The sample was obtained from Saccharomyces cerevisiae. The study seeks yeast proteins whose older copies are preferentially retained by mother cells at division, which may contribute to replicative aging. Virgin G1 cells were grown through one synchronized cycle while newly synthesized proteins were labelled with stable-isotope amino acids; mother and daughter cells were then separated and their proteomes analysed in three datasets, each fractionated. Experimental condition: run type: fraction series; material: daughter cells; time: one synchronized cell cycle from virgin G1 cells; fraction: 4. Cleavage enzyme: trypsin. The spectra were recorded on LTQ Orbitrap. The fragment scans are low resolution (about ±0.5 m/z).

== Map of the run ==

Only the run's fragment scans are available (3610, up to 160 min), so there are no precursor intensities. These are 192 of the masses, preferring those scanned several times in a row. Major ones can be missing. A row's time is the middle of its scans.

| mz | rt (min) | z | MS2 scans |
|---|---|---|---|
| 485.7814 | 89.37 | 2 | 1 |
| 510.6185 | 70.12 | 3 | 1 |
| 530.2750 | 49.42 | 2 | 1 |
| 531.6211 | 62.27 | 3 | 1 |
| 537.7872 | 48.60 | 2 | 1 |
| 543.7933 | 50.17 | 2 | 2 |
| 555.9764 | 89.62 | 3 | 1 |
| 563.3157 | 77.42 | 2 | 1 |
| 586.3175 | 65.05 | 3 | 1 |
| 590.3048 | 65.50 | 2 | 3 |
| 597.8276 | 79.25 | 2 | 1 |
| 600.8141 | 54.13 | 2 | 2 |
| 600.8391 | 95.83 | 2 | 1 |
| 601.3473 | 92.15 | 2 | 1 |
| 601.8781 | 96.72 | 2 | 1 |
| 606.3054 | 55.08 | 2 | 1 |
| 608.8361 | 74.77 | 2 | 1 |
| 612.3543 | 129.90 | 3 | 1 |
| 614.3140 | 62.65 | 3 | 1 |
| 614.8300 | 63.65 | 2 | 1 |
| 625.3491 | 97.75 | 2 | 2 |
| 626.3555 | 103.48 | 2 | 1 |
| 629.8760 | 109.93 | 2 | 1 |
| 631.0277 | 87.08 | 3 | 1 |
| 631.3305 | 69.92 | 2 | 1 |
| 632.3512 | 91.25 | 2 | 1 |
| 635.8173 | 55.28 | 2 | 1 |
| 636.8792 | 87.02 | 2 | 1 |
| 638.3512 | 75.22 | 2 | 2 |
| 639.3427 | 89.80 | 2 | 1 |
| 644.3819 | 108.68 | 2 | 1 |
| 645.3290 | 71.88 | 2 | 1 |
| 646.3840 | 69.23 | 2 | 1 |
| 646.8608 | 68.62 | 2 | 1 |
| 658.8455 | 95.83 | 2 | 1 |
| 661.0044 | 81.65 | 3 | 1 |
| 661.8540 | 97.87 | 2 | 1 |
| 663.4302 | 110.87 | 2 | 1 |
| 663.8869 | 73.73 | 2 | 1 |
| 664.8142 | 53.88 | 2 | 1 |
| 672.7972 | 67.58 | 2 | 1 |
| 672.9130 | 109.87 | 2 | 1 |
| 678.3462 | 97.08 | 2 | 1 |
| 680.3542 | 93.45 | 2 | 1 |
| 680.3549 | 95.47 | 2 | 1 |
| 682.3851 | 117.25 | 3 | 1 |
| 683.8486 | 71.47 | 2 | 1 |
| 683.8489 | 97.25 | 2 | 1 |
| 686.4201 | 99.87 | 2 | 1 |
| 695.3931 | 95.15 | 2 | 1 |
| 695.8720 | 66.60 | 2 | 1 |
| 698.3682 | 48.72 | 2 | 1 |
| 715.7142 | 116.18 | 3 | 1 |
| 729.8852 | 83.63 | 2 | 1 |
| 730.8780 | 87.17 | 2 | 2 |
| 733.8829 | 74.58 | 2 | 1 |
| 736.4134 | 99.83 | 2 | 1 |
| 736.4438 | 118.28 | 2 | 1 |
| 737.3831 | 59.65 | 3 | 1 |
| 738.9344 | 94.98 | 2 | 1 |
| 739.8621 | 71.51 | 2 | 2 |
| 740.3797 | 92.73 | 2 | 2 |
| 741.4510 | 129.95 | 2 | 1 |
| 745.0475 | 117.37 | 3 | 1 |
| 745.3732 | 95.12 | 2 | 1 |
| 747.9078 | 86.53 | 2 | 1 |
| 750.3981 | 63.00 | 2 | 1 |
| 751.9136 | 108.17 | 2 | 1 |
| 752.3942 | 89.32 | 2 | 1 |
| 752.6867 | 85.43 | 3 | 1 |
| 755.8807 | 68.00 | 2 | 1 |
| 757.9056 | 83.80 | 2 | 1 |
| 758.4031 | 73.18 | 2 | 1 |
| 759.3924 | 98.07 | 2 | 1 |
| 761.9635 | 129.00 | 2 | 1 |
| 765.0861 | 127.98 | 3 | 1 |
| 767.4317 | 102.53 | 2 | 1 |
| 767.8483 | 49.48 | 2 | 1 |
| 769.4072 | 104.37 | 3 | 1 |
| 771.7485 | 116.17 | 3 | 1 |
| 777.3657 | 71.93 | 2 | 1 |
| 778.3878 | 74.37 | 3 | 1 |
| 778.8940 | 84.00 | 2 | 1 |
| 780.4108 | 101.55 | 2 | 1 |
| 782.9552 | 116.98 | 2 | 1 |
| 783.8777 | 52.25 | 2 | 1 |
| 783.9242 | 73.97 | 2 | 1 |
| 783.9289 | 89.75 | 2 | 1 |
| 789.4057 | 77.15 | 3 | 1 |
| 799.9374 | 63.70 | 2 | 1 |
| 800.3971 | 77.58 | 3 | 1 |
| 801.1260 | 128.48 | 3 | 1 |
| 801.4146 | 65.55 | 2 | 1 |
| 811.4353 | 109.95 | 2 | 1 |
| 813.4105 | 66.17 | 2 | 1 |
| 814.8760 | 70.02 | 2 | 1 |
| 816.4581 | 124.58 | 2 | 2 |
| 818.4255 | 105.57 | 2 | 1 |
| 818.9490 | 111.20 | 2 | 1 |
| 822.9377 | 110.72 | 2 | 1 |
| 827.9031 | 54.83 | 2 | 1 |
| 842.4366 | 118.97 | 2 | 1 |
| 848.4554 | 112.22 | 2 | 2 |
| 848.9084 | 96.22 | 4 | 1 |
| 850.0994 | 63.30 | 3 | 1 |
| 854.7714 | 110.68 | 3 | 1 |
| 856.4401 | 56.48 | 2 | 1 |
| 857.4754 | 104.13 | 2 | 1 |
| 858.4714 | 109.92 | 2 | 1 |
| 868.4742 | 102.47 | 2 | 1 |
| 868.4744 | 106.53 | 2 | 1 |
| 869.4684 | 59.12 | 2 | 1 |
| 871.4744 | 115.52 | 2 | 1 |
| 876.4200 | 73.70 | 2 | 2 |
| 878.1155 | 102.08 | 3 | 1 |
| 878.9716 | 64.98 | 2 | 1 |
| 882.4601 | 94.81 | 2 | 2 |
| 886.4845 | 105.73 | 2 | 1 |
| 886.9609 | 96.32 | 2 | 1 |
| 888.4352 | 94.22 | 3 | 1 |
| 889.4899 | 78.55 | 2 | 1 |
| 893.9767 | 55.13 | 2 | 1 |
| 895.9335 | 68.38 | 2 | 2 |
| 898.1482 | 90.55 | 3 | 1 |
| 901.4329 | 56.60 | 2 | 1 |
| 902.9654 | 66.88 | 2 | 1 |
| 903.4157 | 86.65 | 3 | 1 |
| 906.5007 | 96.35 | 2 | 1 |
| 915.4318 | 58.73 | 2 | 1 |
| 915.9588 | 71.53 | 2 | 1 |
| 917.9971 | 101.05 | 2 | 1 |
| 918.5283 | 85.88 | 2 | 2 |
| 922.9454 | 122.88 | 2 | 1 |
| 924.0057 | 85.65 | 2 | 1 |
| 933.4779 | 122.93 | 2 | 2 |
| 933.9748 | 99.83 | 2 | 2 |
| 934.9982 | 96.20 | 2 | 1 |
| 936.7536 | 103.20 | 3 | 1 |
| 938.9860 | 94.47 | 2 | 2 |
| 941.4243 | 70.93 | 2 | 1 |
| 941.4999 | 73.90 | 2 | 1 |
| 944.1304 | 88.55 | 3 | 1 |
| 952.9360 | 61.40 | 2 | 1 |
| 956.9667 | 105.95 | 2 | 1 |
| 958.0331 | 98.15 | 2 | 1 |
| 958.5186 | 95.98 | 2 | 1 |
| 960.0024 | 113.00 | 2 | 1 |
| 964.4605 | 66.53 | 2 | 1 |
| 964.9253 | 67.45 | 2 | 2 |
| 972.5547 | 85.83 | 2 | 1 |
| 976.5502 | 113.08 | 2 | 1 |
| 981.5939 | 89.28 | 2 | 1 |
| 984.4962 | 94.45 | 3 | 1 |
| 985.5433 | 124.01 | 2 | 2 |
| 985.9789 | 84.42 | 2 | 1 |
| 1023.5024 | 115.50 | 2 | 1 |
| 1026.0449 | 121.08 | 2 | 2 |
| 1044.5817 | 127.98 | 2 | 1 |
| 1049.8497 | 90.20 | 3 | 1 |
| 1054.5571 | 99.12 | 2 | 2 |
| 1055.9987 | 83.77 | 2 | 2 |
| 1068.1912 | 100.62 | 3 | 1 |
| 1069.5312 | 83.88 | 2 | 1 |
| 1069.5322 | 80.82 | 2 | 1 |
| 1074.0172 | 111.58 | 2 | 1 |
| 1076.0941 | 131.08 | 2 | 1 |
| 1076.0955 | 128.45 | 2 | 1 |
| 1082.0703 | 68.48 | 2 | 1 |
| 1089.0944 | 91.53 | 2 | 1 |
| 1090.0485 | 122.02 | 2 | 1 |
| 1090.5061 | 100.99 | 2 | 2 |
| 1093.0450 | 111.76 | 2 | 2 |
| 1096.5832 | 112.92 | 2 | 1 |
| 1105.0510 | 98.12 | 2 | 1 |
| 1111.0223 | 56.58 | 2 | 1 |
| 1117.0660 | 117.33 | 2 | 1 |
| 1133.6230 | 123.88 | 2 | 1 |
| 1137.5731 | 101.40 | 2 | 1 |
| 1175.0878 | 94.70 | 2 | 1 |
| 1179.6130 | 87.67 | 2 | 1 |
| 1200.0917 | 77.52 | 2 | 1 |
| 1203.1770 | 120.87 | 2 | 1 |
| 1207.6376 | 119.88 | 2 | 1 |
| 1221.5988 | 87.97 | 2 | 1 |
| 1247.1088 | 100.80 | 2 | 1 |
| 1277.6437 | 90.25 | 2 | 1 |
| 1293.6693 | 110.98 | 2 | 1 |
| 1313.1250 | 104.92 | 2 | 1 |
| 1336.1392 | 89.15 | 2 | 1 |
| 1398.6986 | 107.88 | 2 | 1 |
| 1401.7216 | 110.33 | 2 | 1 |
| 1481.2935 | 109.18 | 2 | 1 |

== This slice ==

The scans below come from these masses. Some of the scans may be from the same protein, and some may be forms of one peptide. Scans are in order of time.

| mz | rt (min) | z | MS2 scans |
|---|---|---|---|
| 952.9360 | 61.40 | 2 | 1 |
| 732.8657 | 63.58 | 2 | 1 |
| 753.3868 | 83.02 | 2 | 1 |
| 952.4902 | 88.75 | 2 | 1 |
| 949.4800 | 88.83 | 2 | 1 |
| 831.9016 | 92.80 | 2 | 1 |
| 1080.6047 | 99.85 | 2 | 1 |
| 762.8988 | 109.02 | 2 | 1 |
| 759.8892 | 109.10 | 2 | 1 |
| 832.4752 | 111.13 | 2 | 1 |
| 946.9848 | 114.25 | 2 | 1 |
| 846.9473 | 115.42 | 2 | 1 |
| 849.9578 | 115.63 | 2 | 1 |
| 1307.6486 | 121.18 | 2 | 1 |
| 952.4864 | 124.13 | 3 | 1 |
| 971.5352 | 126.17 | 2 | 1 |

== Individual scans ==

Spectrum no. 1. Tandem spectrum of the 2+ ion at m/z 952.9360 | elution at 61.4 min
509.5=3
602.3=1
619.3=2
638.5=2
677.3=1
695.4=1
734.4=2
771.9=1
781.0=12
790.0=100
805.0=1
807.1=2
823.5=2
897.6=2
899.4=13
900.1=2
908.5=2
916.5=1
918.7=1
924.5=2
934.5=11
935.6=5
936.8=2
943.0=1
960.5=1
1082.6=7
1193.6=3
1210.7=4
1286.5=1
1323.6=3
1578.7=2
ID: YYPGTIQGQYDQTGEGK
Posterior probability: 90%
Other candidates: none
Peak labels: y7 at 734.4; y15-H2O^2 at 781.0; y15^2 at 790.0; b7 at 823.5; y8 at 897.6; y10 at 1082.6; y11-NH3 at 1193.6; y11 at 1210.7; y12 at 1323.6; y15 at 1578.7

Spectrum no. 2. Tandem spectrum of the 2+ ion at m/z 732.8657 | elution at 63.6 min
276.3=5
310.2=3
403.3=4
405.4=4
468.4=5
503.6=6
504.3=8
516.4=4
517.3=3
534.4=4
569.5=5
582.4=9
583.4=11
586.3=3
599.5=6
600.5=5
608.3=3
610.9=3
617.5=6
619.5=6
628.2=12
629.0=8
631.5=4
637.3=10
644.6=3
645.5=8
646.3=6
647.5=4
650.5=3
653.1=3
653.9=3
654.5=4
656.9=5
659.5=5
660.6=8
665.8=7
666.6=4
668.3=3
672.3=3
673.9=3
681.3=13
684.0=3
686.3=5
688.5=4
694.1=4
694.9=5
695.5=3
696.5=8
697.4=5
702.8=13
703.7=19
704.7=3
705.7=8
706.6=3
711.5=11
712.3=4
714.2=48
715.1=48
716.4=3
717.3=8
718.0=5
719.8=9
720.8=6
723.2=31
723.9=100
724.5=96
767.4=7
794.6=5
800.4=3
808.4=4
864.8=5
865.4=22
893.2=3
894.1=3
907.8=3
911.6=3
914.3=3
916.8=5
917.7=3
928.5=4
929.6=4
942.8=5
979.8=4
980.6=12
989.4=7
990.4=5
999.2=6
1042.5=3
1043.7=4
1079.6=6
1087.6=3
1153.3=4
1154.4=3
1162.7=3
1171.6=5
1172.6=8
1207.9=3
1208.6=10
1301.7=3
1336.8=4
ID: QKEVDALFEEEK
Posterior probability: 99%
Other candidates: none
Peak labels: y2 at 276.3; y3 at 405.4; y4 at 534.4; b5-H2O at 582.4; b5-NH3 at 583.4; y5 at 681.3; p-H2O^2 at 723.9; b7-NH3 at 767.4; y6 at 794.6; y7 at 865.4; y8 at 980.6; b9-H2O at 1042.5; y9 at 1079.6; b10-H2O at 1171.6; b10-NH3 at 1172.6; y10 at 1208.6; y11 at 1336.8

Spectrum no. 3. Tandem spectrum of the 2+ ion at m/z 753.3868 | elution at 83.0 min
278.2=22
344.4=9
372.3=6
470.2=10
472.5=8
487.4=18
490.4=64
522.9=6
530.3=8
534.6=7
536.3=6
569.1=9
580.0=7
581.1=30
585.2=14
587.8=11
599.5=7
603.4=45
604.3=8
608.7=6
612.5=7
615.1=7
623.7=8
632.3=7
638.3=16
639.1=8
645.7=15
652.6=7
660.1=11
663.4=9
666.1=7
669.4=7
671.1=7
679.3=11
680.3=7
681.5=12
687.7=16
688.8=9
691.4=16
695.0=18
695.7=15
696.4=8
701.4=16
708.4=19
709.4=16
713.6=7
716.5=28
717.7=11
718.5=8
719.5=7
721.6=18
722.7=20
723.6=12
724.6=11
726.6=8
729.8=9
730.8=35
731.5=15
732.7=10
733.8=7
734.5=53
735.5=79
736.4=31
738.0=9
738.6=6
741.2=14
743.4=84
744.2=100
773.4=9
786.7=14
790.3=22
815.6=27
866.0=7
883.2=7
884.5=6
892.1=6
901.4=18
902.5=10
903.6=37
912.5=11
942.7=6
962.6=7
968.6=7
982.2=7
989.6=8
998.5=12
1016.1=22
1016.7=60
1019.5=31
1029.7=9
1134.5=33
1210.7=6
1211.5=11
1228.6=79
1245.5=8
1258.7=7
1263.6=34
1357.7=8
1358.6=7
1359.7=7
ID: NKEDGFVILPDMK
Posterior probability: 99%
Other candidates: none
Peak labels: y2 at 278.2; a3 at 344.4; b3 at 372.3; b4-NH3 at 470.2; b4 at 487.4; y4 at 490.4; y5 at 603.4; y5+i at 604.3; b6 at 691.4; y12^2 at 696.4; y6 at 716.5; y6+i at 717.7; p-H2O^2 at 744.2; b7-NH3 at 773.4; b7 at 790.3; y7 at 815.6; b8 at 903.6; y8 at 962.6; b9-H2O at 998.5; b9 at 1016.7; y9 at 1019.5; y10 at 1134.5; b11-H2O at 1210.7; b11 at 1228.6; y11 at 1263.6; b12 at 1359.7

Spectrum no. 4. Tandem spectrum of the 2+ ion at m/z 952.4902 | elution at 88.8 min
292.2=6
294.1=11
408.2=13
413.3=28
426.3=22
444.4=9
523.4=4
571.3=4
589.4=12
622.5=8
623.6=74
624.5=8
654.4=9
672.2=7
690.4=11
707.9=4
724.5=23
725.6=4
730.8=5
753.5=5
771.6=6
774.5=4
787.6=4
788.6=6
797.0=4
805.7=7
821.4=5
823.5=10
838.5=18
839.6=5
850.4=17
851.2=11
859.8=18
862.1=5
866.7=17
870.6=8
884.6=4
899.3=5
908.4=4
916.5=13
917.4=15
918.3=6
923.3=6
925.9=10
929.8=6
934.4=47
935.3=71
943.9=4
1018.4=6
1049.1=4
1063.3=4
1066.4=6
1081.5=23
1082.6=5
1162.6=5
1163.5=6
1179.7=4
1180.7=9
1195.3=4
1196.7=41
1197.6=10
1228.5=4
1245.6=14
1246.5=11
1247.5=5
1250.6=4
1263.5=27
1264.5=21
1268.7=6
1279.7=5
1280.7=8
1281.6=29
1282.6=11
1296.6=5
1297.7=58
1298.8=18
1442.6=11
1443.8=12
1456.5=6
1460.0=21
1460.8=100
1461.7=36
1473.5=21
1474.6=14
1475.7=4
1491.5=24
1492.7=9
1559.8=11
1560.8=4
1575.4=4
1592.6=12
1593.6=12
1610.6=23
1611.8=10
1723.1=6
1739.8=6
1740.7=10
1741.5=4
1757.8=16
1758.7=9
ID: SVGTVYTDENNTPILFK(+6)
Posterior probability: 99%
Other candidates: none
Peak labels: y3 at 413.3; b5-H2O at 426.3; b5 at 444.4; b6-H2O at 589.4; y5 at 623.6; y5+i at 624.5; b7-H2O at 690.4; y6 at 724.5; y6+i at 725.6; y12^2 at 730.8; b8 at 823.5; y7 at 838.5; y7+i at 839.6; y15^2 at 859.8; b9-H2O at 934.4; b10 at 1066.4; y9 at 1081.5; y9+i at 1082.6; b11-H2O at 1162.6; b11-NH3 at 1163.5; y10-NH3 at 1179.7; y10 at 1196.7; y10+i at 1197.6; b12-H2O at 1263.5; b12-H2O+i at 1264.5; y11-H2O at 1279.7; y11-NH3 at 1280.7; b12 at 1281.6; b12+i at 1282.6; y11 at 1297.7; y11+i at 1298.8; y12-NH3 at 1443.8; y12 at 1460.8; y12+i at 1461.7; y13 at 1559.8; y13+i at 1560.8

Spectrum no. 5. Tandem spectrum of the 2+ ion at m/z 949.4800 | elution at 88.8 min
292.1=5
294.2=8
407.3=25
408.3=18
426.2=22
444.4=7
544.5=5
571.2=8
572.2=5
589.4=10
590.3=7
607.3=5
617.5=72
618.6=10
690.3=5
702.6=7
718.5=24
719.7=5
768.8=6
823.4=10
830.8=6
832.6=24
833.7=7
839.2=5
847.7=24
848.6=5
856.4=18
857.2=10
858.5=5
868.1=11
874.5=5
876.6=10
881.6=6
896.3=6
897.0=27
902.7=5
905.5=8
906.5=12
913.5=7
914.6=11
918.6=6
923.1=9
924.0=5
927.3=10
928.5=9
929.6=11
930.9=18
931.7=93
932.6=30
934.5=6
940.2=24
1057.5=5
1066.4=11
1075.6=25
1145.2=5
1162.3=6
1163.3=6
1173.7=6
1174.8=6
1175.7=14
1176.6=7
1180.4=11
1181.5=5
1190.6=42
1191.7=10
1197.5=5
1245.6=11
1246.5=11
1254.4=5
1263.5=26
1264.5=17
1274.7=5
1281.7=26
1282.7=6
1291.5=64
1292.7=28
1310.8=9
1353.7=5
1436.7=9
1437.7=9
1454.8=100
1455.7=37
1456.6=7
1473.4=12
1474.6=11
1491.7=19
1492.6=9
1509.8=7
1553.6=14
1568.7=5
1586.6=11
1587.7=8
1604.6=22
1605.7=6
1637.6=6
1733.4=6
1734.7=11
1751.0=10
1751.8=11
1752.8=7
Against scan 4, this peptide measures about 6.02 Da lighter. Recurring here: scan 4's b5, b8, b10 and b12. Shifted by that mass: scan 4's y3 to 407.3, y5 to 617.5, y6 to 718.5, y7 to 832.6, y9 to 1075.6.
ID: SVGTVYTDENNTPILFK
Posterior probability: 99%
Other candidates: none
Peak labels: y2 at 294.2; y3 at 407.3; b5-H2O at 426.2; b5 at 444.4; b6-H2O at 589.4; b6 at 607.3; y5 at 617.5; y5+i at 618.6; b7-H2O at 690.3; y6 at 718.5; y6+i at 719.7; b8 at 823.4; y7 at 832.6; y7+i at 833.7; y15^2 at 856.4; y8-NH3 at 929.6; b9-H2O at 934.5; y9-H2O at 1057.5; b10 at 1066.4; y9 at 1075.6; y10-NH3 at 1173.7; b11 at 1180.4; b11+i at 1181.5; y10 at 1190.6; y10+i at 1191.7; b12-H2O at 1263.5; b12-H2O+i at 1264.5; y11-NH3 at 1274.7; b12 at 1281.7; b12+i at 1282.7; y11 at 1291.5; y11+i at 1292.7; y12 at 1454.8; y12+i at 1455.7; b14 at 1491.7; b14+i at 1492.6; y13 at 1553.6; b15 at 1604.6; b15+i at 1605.7; b16 at 1751.8; b16+i at 1752.8

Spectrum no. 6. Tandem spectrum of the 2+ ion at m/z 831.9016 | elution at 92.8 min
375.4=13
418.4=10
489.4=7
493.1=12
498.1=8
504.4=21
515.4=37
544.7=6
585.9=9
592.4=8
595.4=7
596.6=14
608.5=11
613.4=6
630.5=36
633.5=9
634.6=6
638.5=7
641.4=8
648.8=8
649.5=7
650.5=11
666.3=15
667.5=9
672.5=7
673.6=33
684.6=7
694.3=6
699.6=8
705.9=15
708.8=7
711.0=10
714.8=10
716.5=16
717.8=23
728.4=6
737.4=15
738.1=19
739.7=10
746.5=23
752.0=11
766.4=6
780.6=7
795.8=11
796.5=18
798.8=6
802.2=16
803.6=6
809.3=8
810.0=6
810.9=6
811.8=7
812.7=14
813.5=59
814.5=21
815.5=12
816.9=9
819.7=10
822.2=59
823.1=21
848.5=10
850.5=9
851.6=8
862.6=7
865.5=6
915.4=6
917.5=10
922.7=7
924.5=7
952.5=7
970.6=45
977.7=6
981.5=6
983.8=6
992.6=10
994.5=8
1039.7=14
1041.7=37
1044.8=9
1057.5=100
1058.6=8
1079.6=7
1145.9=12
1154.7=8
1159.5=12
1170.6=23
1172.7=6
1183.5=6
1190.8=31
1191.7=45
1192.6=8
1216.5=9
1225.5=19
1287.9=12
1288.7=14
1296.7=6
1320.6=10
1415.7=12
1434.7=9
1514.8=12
ID: SFEEISHSLEESLR
Posterior probability: 99%
Other candidates: none
Peak labels: y3 at 375.4; b4 at 493.1; y4 at 504.4; y10^2 at 585.9; y11^2 at 650.5; y6-H2O at 728.4; y6 at 746.5; b8 at 917.5; y8-H2O at 952.5; y8 at 970.6; y9 at 1057.5; y9+i at 1058.6; b10 at 1159.5; y10 at 1170.6; b11 at 1288.7

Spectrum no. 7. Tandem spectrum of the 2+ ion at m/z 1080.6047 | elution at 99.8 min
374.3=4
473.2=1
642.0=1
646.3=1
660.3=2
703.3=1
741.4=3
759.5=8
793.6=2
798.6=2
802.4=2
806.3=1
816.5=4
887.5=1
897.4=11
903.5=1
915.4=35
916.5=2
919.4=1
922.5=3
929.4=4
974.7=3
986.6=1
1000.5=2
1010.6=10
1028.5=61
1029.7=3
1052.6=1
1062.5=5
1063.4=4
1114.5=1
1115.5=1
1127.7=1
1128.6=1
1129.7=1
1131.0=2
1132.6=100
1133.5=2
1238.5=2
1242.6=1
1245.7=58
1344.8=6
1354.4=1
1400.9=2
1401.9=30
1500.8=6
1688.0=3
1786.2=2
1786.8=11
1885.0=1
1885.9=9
ID: VIC(cam)ASEVGVIPIENSLVVQK(+6)
Posterior probability: 90%
Other candidates: none
Peak labels: b6 at 660.3; b7-H2O at 741.4; b7 at 759.5; b8 at 816.5; b9-H2O at 897.4; b9 at 915.4; b9+i at 916.5; y8 at 922.5; y18^2 at 974.7; a10 at 1000.5; b10-H2O at 1010.6; b10 at 1028.5; b10+i at 1029.7; y10 at 1132.6; y10+i at 1133.5; y11 at 1245.7; y12 at 1344.8; y13 at 1401.9; y14 at 1500.8

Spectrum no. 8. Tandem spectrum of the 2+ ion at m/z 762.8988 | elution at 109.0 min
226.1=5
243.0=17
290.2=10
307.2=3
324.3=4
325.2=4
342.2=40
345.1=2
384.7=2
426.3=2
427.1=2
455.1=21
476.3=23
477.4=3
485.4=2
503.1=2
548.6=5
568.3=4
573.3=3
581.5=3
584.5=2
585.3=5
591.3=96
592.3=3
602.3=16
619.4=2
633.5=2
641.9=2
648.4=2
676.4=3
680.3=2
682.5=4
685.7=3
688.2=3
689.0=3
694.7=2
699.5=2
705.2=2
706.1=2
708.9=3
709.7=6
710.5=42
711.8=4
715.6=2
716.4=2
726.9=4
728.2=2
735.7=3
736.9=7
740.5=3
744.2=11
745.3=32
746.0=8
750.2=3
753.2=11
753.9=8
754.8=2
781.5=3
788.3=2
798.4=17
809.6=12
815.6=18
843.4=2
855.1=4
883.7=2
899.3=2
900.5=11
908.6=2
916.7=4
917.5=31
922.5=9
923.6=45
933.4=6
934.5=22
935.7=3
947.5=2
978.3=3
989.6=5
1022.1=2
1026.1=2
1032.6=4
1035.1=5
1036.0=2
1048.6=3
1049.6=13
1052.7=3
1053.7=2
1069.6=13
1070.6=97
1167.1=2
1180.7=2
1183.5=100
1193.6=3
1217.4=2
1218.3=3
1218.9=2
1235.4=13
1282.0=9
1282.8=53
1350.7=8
ID: NQVIFNVLDWDR(+6)
Posterior probability: 99%
Other candidates: none
Peak labels: b2-NH3 at 226.1; b2 at 243.0; b3-H2O at 324.3; b3-NH3 at 325.2; b3 at 342.2; b4 at 455.1; b5-H2O at 584.5; b5-NH3 at 585.3; b5 at 602.3; y10^2 at 641.9; b6-NH3 at 699.5; y5 at 710.5; p-H2O^2 at 753.9; b7-NH3 at 798.4; y6 at 809.6; b7 at 815.6; a8 at 900.5; y7 at 923.6; y8-H2O at 1052.7; y8 at 1070.6; y9 at 1183.5; y10 at 1282.8

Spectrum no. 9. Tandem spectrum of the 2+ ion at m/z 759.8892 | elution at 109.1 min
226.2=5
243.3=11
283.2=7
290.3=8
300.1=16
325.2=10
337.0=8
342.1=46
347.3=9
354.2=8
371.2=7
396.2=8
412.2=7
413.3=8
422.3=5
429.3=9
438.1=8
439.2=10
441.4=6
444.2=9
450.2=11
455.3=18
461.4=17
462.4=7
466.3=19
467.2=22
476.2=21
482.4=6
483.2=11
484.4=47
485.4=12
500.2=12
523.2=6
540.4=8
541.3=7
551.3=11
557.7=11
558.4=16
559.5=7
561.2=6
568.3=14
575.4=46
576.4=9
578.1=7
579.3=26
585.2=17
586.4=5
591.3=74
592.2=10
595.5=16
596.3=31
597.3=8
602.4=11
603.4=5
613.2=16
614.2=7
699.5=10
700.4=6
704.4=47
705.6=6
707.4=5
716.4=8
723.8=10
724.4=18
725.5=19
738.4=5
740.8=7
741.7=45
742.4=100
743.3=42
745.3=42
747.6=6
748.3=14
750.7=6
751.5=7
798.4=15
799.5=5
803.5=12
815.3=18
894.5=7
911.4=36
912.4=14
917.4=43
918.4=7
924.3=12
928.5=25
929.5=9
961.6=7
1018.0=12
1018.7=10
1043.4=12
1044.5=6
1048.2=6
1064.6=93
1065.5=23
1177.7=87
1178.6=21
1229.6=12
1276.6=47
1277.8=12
Relative to scan 8, the neutral mass is about 6.02 Da lighter. Recurring here: scan 8's b3, b4 and b5. Shifted by that mass: that scan's y5 to 704.4, y6 to 803.5, y7 to 917.4, y8 to 1064.6, y9 to 1177.7.
ID: NQVIFNVLDWDR
Posterior probability: 99%
Other candidates: none
Peak labels: b2-NH3 at 226.2; b3-NH3 at 325.2; b3 at 342.1; b4 at 455.3; y3 at 476.2; y4 at 591.3; y4+i at 592.2; b5 at 602.4; b5+i at 603.4; y5 at 704.4; b6 at 716.4; b7-NH3 at 798.4; b7-NH3+i at 799.5; y6 at 803.5; y7 at 917.4; y7+i at 918.4; b8 at 928.5; b8+i at 929.5; y8 at 1064.6; y8+i at 1065.5; y9 at 1177.7; y9+i at 1178.6; b10 at 1229.6; y10 at 1276.6; y10+i at 1277.8

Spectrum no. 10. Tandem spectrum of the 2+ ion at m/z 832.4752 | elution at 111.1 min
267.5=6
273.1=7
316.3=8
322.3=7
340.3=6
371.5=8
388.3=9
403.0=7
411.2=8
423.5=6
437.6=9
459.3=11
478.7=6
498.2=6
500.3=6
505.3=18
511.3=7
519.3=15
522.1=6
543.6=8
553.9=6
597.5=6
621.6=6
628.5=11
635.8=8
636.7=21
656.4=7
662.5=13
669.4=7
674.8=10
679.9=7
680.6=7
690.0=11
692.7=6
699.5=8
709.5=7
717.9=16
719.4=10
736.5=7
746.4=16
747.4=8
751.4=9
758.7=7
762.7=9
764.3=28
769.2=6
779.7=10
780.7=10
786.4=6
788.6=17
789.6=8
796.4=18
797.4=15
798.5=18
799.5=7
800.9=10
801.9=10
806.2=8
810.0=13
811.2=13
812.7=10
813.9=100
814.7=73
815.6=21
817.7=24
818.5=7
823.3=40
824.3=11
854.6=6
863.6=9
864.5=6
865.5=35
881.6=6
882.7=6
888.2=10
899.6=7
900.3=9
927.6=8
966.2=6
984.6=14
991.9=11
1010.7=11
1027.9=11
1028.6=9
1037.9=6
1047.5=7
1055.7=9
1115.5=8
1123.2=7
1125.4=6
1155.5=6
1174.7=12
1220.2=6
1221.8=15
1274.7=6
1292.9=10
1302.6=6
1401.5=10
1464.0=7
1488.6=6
ID: no confident match

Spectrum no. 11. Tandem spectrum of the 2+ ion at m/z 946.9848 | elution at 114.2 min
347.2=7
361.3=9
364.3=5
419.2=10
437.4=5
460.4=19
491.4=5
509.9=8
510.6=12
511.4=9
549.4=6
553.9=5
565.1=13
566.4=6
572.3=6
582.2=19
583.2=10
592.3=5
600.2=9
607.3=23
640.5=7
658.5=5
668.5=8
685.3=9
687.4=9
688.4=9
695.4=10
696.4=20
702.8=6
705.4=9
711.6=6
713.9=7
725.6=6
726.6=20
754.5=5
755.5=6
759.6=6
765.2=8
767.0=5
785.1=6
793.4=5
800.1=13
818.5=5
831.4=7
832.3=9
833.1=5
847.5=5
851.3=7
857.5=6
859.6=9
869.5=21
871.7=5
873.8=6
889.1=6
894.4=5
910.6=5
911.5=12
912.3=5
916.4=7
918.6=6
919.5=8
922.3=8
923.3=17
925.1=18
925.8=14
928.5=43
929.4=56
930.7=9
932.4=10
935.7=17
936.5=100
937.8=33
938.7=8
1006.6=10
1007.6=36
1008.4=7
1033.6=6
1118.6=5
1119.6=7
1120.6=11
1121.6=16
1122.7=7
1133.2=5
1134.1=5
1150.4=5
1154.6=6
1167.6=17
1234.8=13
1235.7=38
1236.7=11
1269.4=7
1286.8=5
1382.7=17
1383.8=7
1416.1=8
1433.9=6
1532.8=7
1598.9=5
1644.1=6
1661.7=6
ID: FSEFFNNAPILFVEGR(+6)
Posterior probability: 99%
Other candidates: none
Peak labels: y6 at 726.6; y8-H2O at 918.6; y8-NH3 at 919.5; a8 at 929.4; y8 at 936.5; y9 at 1007.6; y10 at 1121.6; y10+i at 1122.7; b10 at 1167.6; y11 at 1235.7; y11+i at 1236.7; y12 at 1382.7; y12+i at 1383.8

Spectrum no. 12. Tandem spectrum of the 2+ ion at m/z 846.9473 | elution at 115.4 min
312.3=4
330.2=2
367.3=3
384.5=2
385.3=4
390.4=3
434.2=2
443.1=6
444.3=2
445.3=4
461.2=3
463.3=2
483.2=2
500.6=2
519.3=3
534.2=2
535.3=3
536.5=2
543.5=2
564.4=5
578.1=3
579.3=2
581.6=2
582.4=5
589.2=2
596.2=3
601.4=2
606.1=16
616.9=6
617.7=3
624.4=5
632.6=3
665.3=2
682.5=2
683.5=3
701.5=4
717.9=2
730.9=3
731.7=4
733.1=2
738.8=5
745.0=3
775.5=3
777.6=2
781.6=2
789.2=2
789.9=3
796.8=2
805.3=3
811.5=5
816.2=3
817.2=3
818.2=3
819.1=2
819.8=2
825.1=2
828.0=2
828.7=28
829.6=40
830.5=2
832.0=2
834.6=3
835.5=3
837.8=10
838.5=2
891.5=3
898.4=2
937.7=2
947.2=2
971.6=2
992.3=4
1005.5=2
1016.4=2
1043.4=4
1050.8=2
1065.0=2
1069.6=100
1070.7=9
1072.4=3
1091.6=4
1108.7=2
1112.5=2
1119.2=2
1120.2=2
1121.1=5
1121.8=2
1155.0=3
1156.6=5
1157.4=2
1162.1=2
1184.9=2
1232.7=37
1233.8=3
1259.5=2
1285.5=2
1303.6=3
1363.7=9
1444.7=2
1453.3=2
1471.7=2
ID: ESIMYPLQVIESVGK
Posterior probability: 99%
Other candidates: none
Peak labels: b3 at 330.2; y4 at 390.4; b4-H2O at 443.1; b4 at 461.2; y5 at 519.3; a5 at 596.2; b5-H2O at 606.1; b5 at 624.4; y6 at 632.6; b7 at 834.6; p-H2O^2 at 837.8; y10 at 1069.6; y10+i at 1070.7; b10-H2O at 1156.6; y11 at 1232.7; y11+i at 1233.8; b11 at 1303.6; y12 at 1363.7

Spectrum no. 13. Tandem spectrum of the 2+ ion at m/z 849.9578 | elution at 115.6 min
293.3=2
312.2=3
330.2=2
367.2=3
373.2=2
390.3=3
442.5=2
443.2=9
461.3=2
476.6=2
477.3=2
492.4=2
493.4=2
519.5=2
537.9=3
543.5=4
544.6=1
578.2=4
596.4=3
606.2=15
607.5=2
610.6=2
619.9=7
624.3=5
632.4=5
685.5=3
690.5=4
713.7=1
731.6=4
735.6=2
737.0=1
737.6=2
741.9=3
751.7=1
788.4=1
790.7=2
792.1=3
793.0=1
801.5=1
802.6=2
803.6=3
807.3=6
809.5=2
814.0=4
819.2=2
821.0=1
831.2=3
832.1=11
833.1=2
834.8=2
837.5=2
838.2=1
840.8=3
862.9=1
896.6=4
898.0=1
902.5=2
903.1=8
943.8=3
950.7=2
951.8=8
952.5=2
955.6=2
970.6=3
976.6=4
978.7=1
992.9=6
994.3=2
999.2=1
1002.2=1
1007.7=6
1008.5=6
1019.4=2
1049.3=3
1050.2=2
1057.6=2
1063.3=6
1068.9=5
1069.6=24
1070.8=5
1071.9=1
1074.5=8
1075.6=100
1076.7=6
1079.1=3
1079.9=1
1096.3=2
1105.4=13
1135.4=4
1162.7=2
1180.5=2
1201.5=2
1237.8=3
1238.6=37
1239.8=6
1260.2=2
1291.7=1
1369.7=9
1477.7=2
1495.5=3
Compared with scan 12, the neutral mass is about 6.02 Da heavier. Recurring here: that scan's b3 and b5. Shifted by that mass: that scan's y10 to 1075.6, y11 to 1238.6, y12 to 1369.7.
ID: ESIMYPLQVIESVGK(+6)
Posterior probability: 99%
Other candidates: none
Peak labels: b3-H2O at 312.2; b3 at 330.2; b4-H2O at 443.2; a5 at 596.4; b5-H2O at 606.2; y11^2 at 619.9; b5 at 624.3; y12^2 at 685.5; y13^2 at 741.9; y10 at 1075.6; y10+i at 1076.7; y11 at 1238.6; y11+i at 1239.8; y12 at 1369.7

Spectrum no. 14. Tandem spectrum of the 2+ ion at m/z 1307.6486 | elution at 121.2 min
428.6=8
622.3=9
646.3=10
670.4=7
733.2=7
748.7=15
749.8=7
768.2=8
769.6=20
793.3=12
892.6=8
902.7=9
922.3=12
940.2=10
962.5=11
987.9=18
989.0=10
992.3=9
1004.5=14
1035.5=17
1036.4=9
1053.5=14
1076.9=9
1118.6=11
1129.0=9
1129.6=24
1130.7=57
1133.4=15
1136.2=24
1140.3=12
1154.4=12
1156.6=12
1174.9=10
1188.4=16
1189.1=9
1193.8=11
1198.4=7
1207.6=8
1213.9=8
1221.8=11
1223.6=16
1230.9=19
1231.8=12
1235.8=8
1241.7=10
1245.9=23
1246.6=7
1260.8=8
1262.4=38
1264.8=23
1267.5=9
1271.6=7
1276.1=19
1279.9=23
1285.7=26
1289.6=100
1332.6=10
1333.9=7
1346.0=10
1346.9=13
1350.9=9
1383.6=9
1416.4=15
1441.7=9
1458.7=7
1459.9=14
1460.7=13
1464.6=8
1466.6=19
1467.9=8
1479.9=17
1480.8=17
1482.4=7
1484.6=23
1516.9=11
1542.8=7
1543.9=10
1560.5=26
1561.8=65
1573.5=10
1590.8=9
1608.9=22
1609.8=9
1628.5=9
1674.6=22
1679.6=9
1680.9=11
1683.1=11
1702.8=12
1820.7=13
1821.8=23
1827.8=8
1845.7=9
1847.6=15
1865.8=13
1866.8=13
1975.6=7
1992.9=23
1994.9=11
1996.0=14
ID: TAVSGETFFITNDTPTYFWALAR(+6)
Posterior probability: 99%
Other candidates: none
Peak labels: y5 at 622.3; b7 at 646.3; y6 at 769.6; b8 at 793.3; b9-H2O at 922.3; b10-H2O or y17^2 at 1035.5; b10 at 1053.5; y9 at 1130.7; b11 at 1154.4; y21^2 at 1221.8; y11 at 1346.9; b13 at 1383.6; b14-H2O at 1466.6; b14 at 1484.6; y13 at 1561.8; y15 at 1821.8; b17-H2O at 1827.8; b17 at 1845.7; b18 at 1992.9

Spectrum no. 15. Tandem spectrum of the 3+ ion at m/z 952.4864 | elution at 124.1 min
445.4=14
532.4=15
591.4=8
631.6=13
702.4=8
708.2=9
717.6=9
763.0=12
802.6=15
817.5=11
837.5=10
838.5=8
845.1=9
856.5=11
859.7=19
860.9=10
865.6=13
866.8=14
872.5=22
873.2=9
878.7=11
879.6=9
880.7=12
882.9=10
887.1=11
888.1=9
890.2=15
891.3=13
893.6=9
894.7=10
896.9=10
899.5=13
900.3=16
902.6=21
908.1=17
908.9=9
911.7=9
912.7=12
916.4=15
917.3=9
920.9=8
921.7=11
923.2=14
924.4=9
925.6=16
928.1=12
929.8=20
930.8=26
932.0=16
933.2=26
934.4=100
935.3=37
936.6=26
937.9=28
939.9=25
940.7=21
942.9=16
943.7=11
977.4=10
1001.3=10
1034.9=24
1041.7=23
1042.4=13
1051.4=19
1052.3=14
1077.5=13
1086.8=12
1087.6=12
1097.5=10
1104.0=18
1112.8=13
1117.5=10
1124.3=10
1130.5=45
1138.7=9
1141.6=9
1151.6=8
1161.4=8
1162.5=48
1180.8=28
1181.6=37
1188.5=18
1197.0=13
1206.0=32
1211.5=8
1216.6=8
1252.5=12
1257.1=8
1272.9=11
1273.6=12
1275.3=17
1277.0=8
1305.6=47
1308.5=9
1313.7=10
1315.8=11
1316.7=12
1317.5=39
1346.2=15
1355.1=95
ID: TFPVQTIYTSNPVQDYVEAAVSQAVK
Posterior probability: 90%
Other candidates: none
Peak labels: y4 or b4 at 445.4; y5 at 532.4; y7 at 702.4; y15^2 at 802.6; y16^2 at 859.7; y9 at 902.6; b16^2 at 928.1; b9 at 1051.4; b9+i at 1052.3; b19^2 at 1077.5; b10 at 1138.7; b21^2 at 1162.5; y22^2 or b22^2 at 1206.0; b11 at 1252.5; b24^2 at 1305.6; b25^2 at 1355.1

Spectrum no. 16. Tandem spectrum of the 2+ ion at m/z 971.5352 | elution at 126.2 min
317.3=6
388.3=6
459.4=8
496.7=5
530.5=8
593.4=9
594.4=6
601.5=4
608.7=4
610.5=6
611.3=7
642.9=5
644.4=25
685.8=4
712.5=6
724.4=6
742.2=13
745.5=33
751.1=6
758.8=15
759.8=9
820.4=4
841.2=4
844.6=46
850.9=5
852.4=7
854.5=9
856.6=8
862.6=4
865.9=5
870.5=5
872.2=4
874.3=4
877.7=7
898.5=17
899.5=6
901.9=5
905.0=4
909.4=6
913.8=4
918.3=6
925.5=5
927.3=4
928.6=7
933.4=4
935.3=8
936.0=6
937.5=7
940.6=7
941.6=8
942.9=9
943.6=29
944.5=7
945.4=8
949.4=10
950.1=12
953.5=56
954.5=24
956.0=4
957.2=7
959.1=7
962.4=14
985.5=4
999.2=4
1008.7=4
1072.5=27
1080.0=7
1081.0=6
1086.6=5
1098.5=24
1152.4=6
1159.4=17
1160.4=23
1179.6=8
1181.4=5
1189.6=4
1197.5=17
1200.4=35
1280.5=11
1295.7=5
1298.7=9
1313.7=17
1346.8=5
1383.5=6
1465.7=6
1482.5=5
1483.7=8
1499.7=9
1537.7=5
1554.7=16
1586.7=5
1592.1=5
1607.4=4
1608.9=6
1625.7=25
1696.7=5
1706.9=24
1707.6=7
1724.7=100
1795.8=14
ID: IELSWLQEVVTNAAAVAK
Posterior probability: 99%
Other candidates: none
Peak labels: y3 at 317.3; y4 at 388.3; y5 at 459.4; b5-H2O at 611.3; y7 at 644.4; b6-H2O at 724.4; b6 at 742.2; y8 at 745.5; y9 at 844.6; b7-H2O at 852.4; b7 at 870.5; y10-H2O at 925.5; y10 at 943.6; y10+i at 944.5; p-H2O^2 at 962.4; y11 at 1072.5; b9 at 1098.5; b10-H2O at 1179.6; b10 at 1197.5; y12 at 1200.4; b11-H2O at 1280.5; y13-H2O at 1295.7; b11 at 1298.7; y13 at 1313.7; b13-H2O at 1465.7; b13 at 1483.7; y14 at 1499.7; b14-NH3 at 1537.7; b14 at 1554.7; y15 at 1586.7; b15-NH3 at 1608.9; b15 at 1625.7; b16-H2O at 1706.9; b16 at 1724.7; b17 at 1795.8

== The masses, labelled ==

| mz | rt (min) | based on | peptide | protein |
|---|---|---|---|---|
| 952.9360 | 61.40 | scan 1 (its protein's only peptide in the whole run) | YYPGTIQGQYDQTGEGK | HDA1 (rests on one peptide) |
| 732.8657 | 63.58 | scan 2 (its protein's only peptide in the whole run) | QKEVDALFEEEK | TIM50 (rests on one peptide) |
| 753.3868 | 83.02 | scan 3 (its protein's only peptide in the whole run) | NKEDGFVILPDMK | DCS2 (rests on one peptide) |
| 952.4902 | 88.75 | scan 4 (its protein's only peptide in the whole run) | SVGTVYTDENNTPILFK(+6) | TMA64 (rests on one peptide) |
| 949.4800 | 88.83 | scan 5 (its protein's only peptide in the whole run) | SVGTVYTDENNTPILFK | TMA64 (rests on one peptide) |
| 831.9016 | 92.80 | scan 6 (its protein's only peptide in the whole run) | SFEEISHSLEESLR | NCA2 (rests on one peptide) |
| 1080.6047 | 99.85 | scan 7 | VIC(cam)ASEVGVIPIENSLVVQK(+6) | GLT1 |
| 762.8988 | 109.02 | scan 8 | NQVIFNVLDWDR(+6) | TCB3 |
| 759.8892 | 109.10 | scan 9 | NQVIFNVLDWDR | TCB3 |
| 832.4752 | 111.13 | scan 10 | unknown | - |
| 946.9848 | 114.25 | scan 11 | FSEFFNNAPILFVEGR(+6) | DHR2 |
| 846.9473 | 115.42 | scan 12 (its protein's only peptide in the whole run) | ESIMYPLQVIESVGK | MRPS9 (rests on one peptide) |
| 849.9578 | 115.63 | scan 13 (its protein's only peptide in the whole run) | ESIMYPLQVIESVGK(+6) | MRPS9 (rests on one peptide) |
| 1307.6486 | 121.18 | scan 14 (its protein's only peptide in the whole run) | TAVSGETFFITNDTPTYFWALAR(+6) | ERG26 (rests on one peptide) |
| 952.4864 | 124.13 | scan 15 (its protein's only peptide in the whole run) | TFPVQTIYTSNPVQDYVEAAVSQAVK | PRP16 (rests on one peptide) |
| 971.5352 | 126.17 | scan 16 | IELSWLQEVVTNAAAVAK | DHR2 |

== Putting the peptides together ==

- Scans 11 and 16: 2 peptides of Probable ATP-dependent RNA helicase DHR2 (DHR2, P36009). These scans cover residues 244-259 and 711-728 of its 735 residues.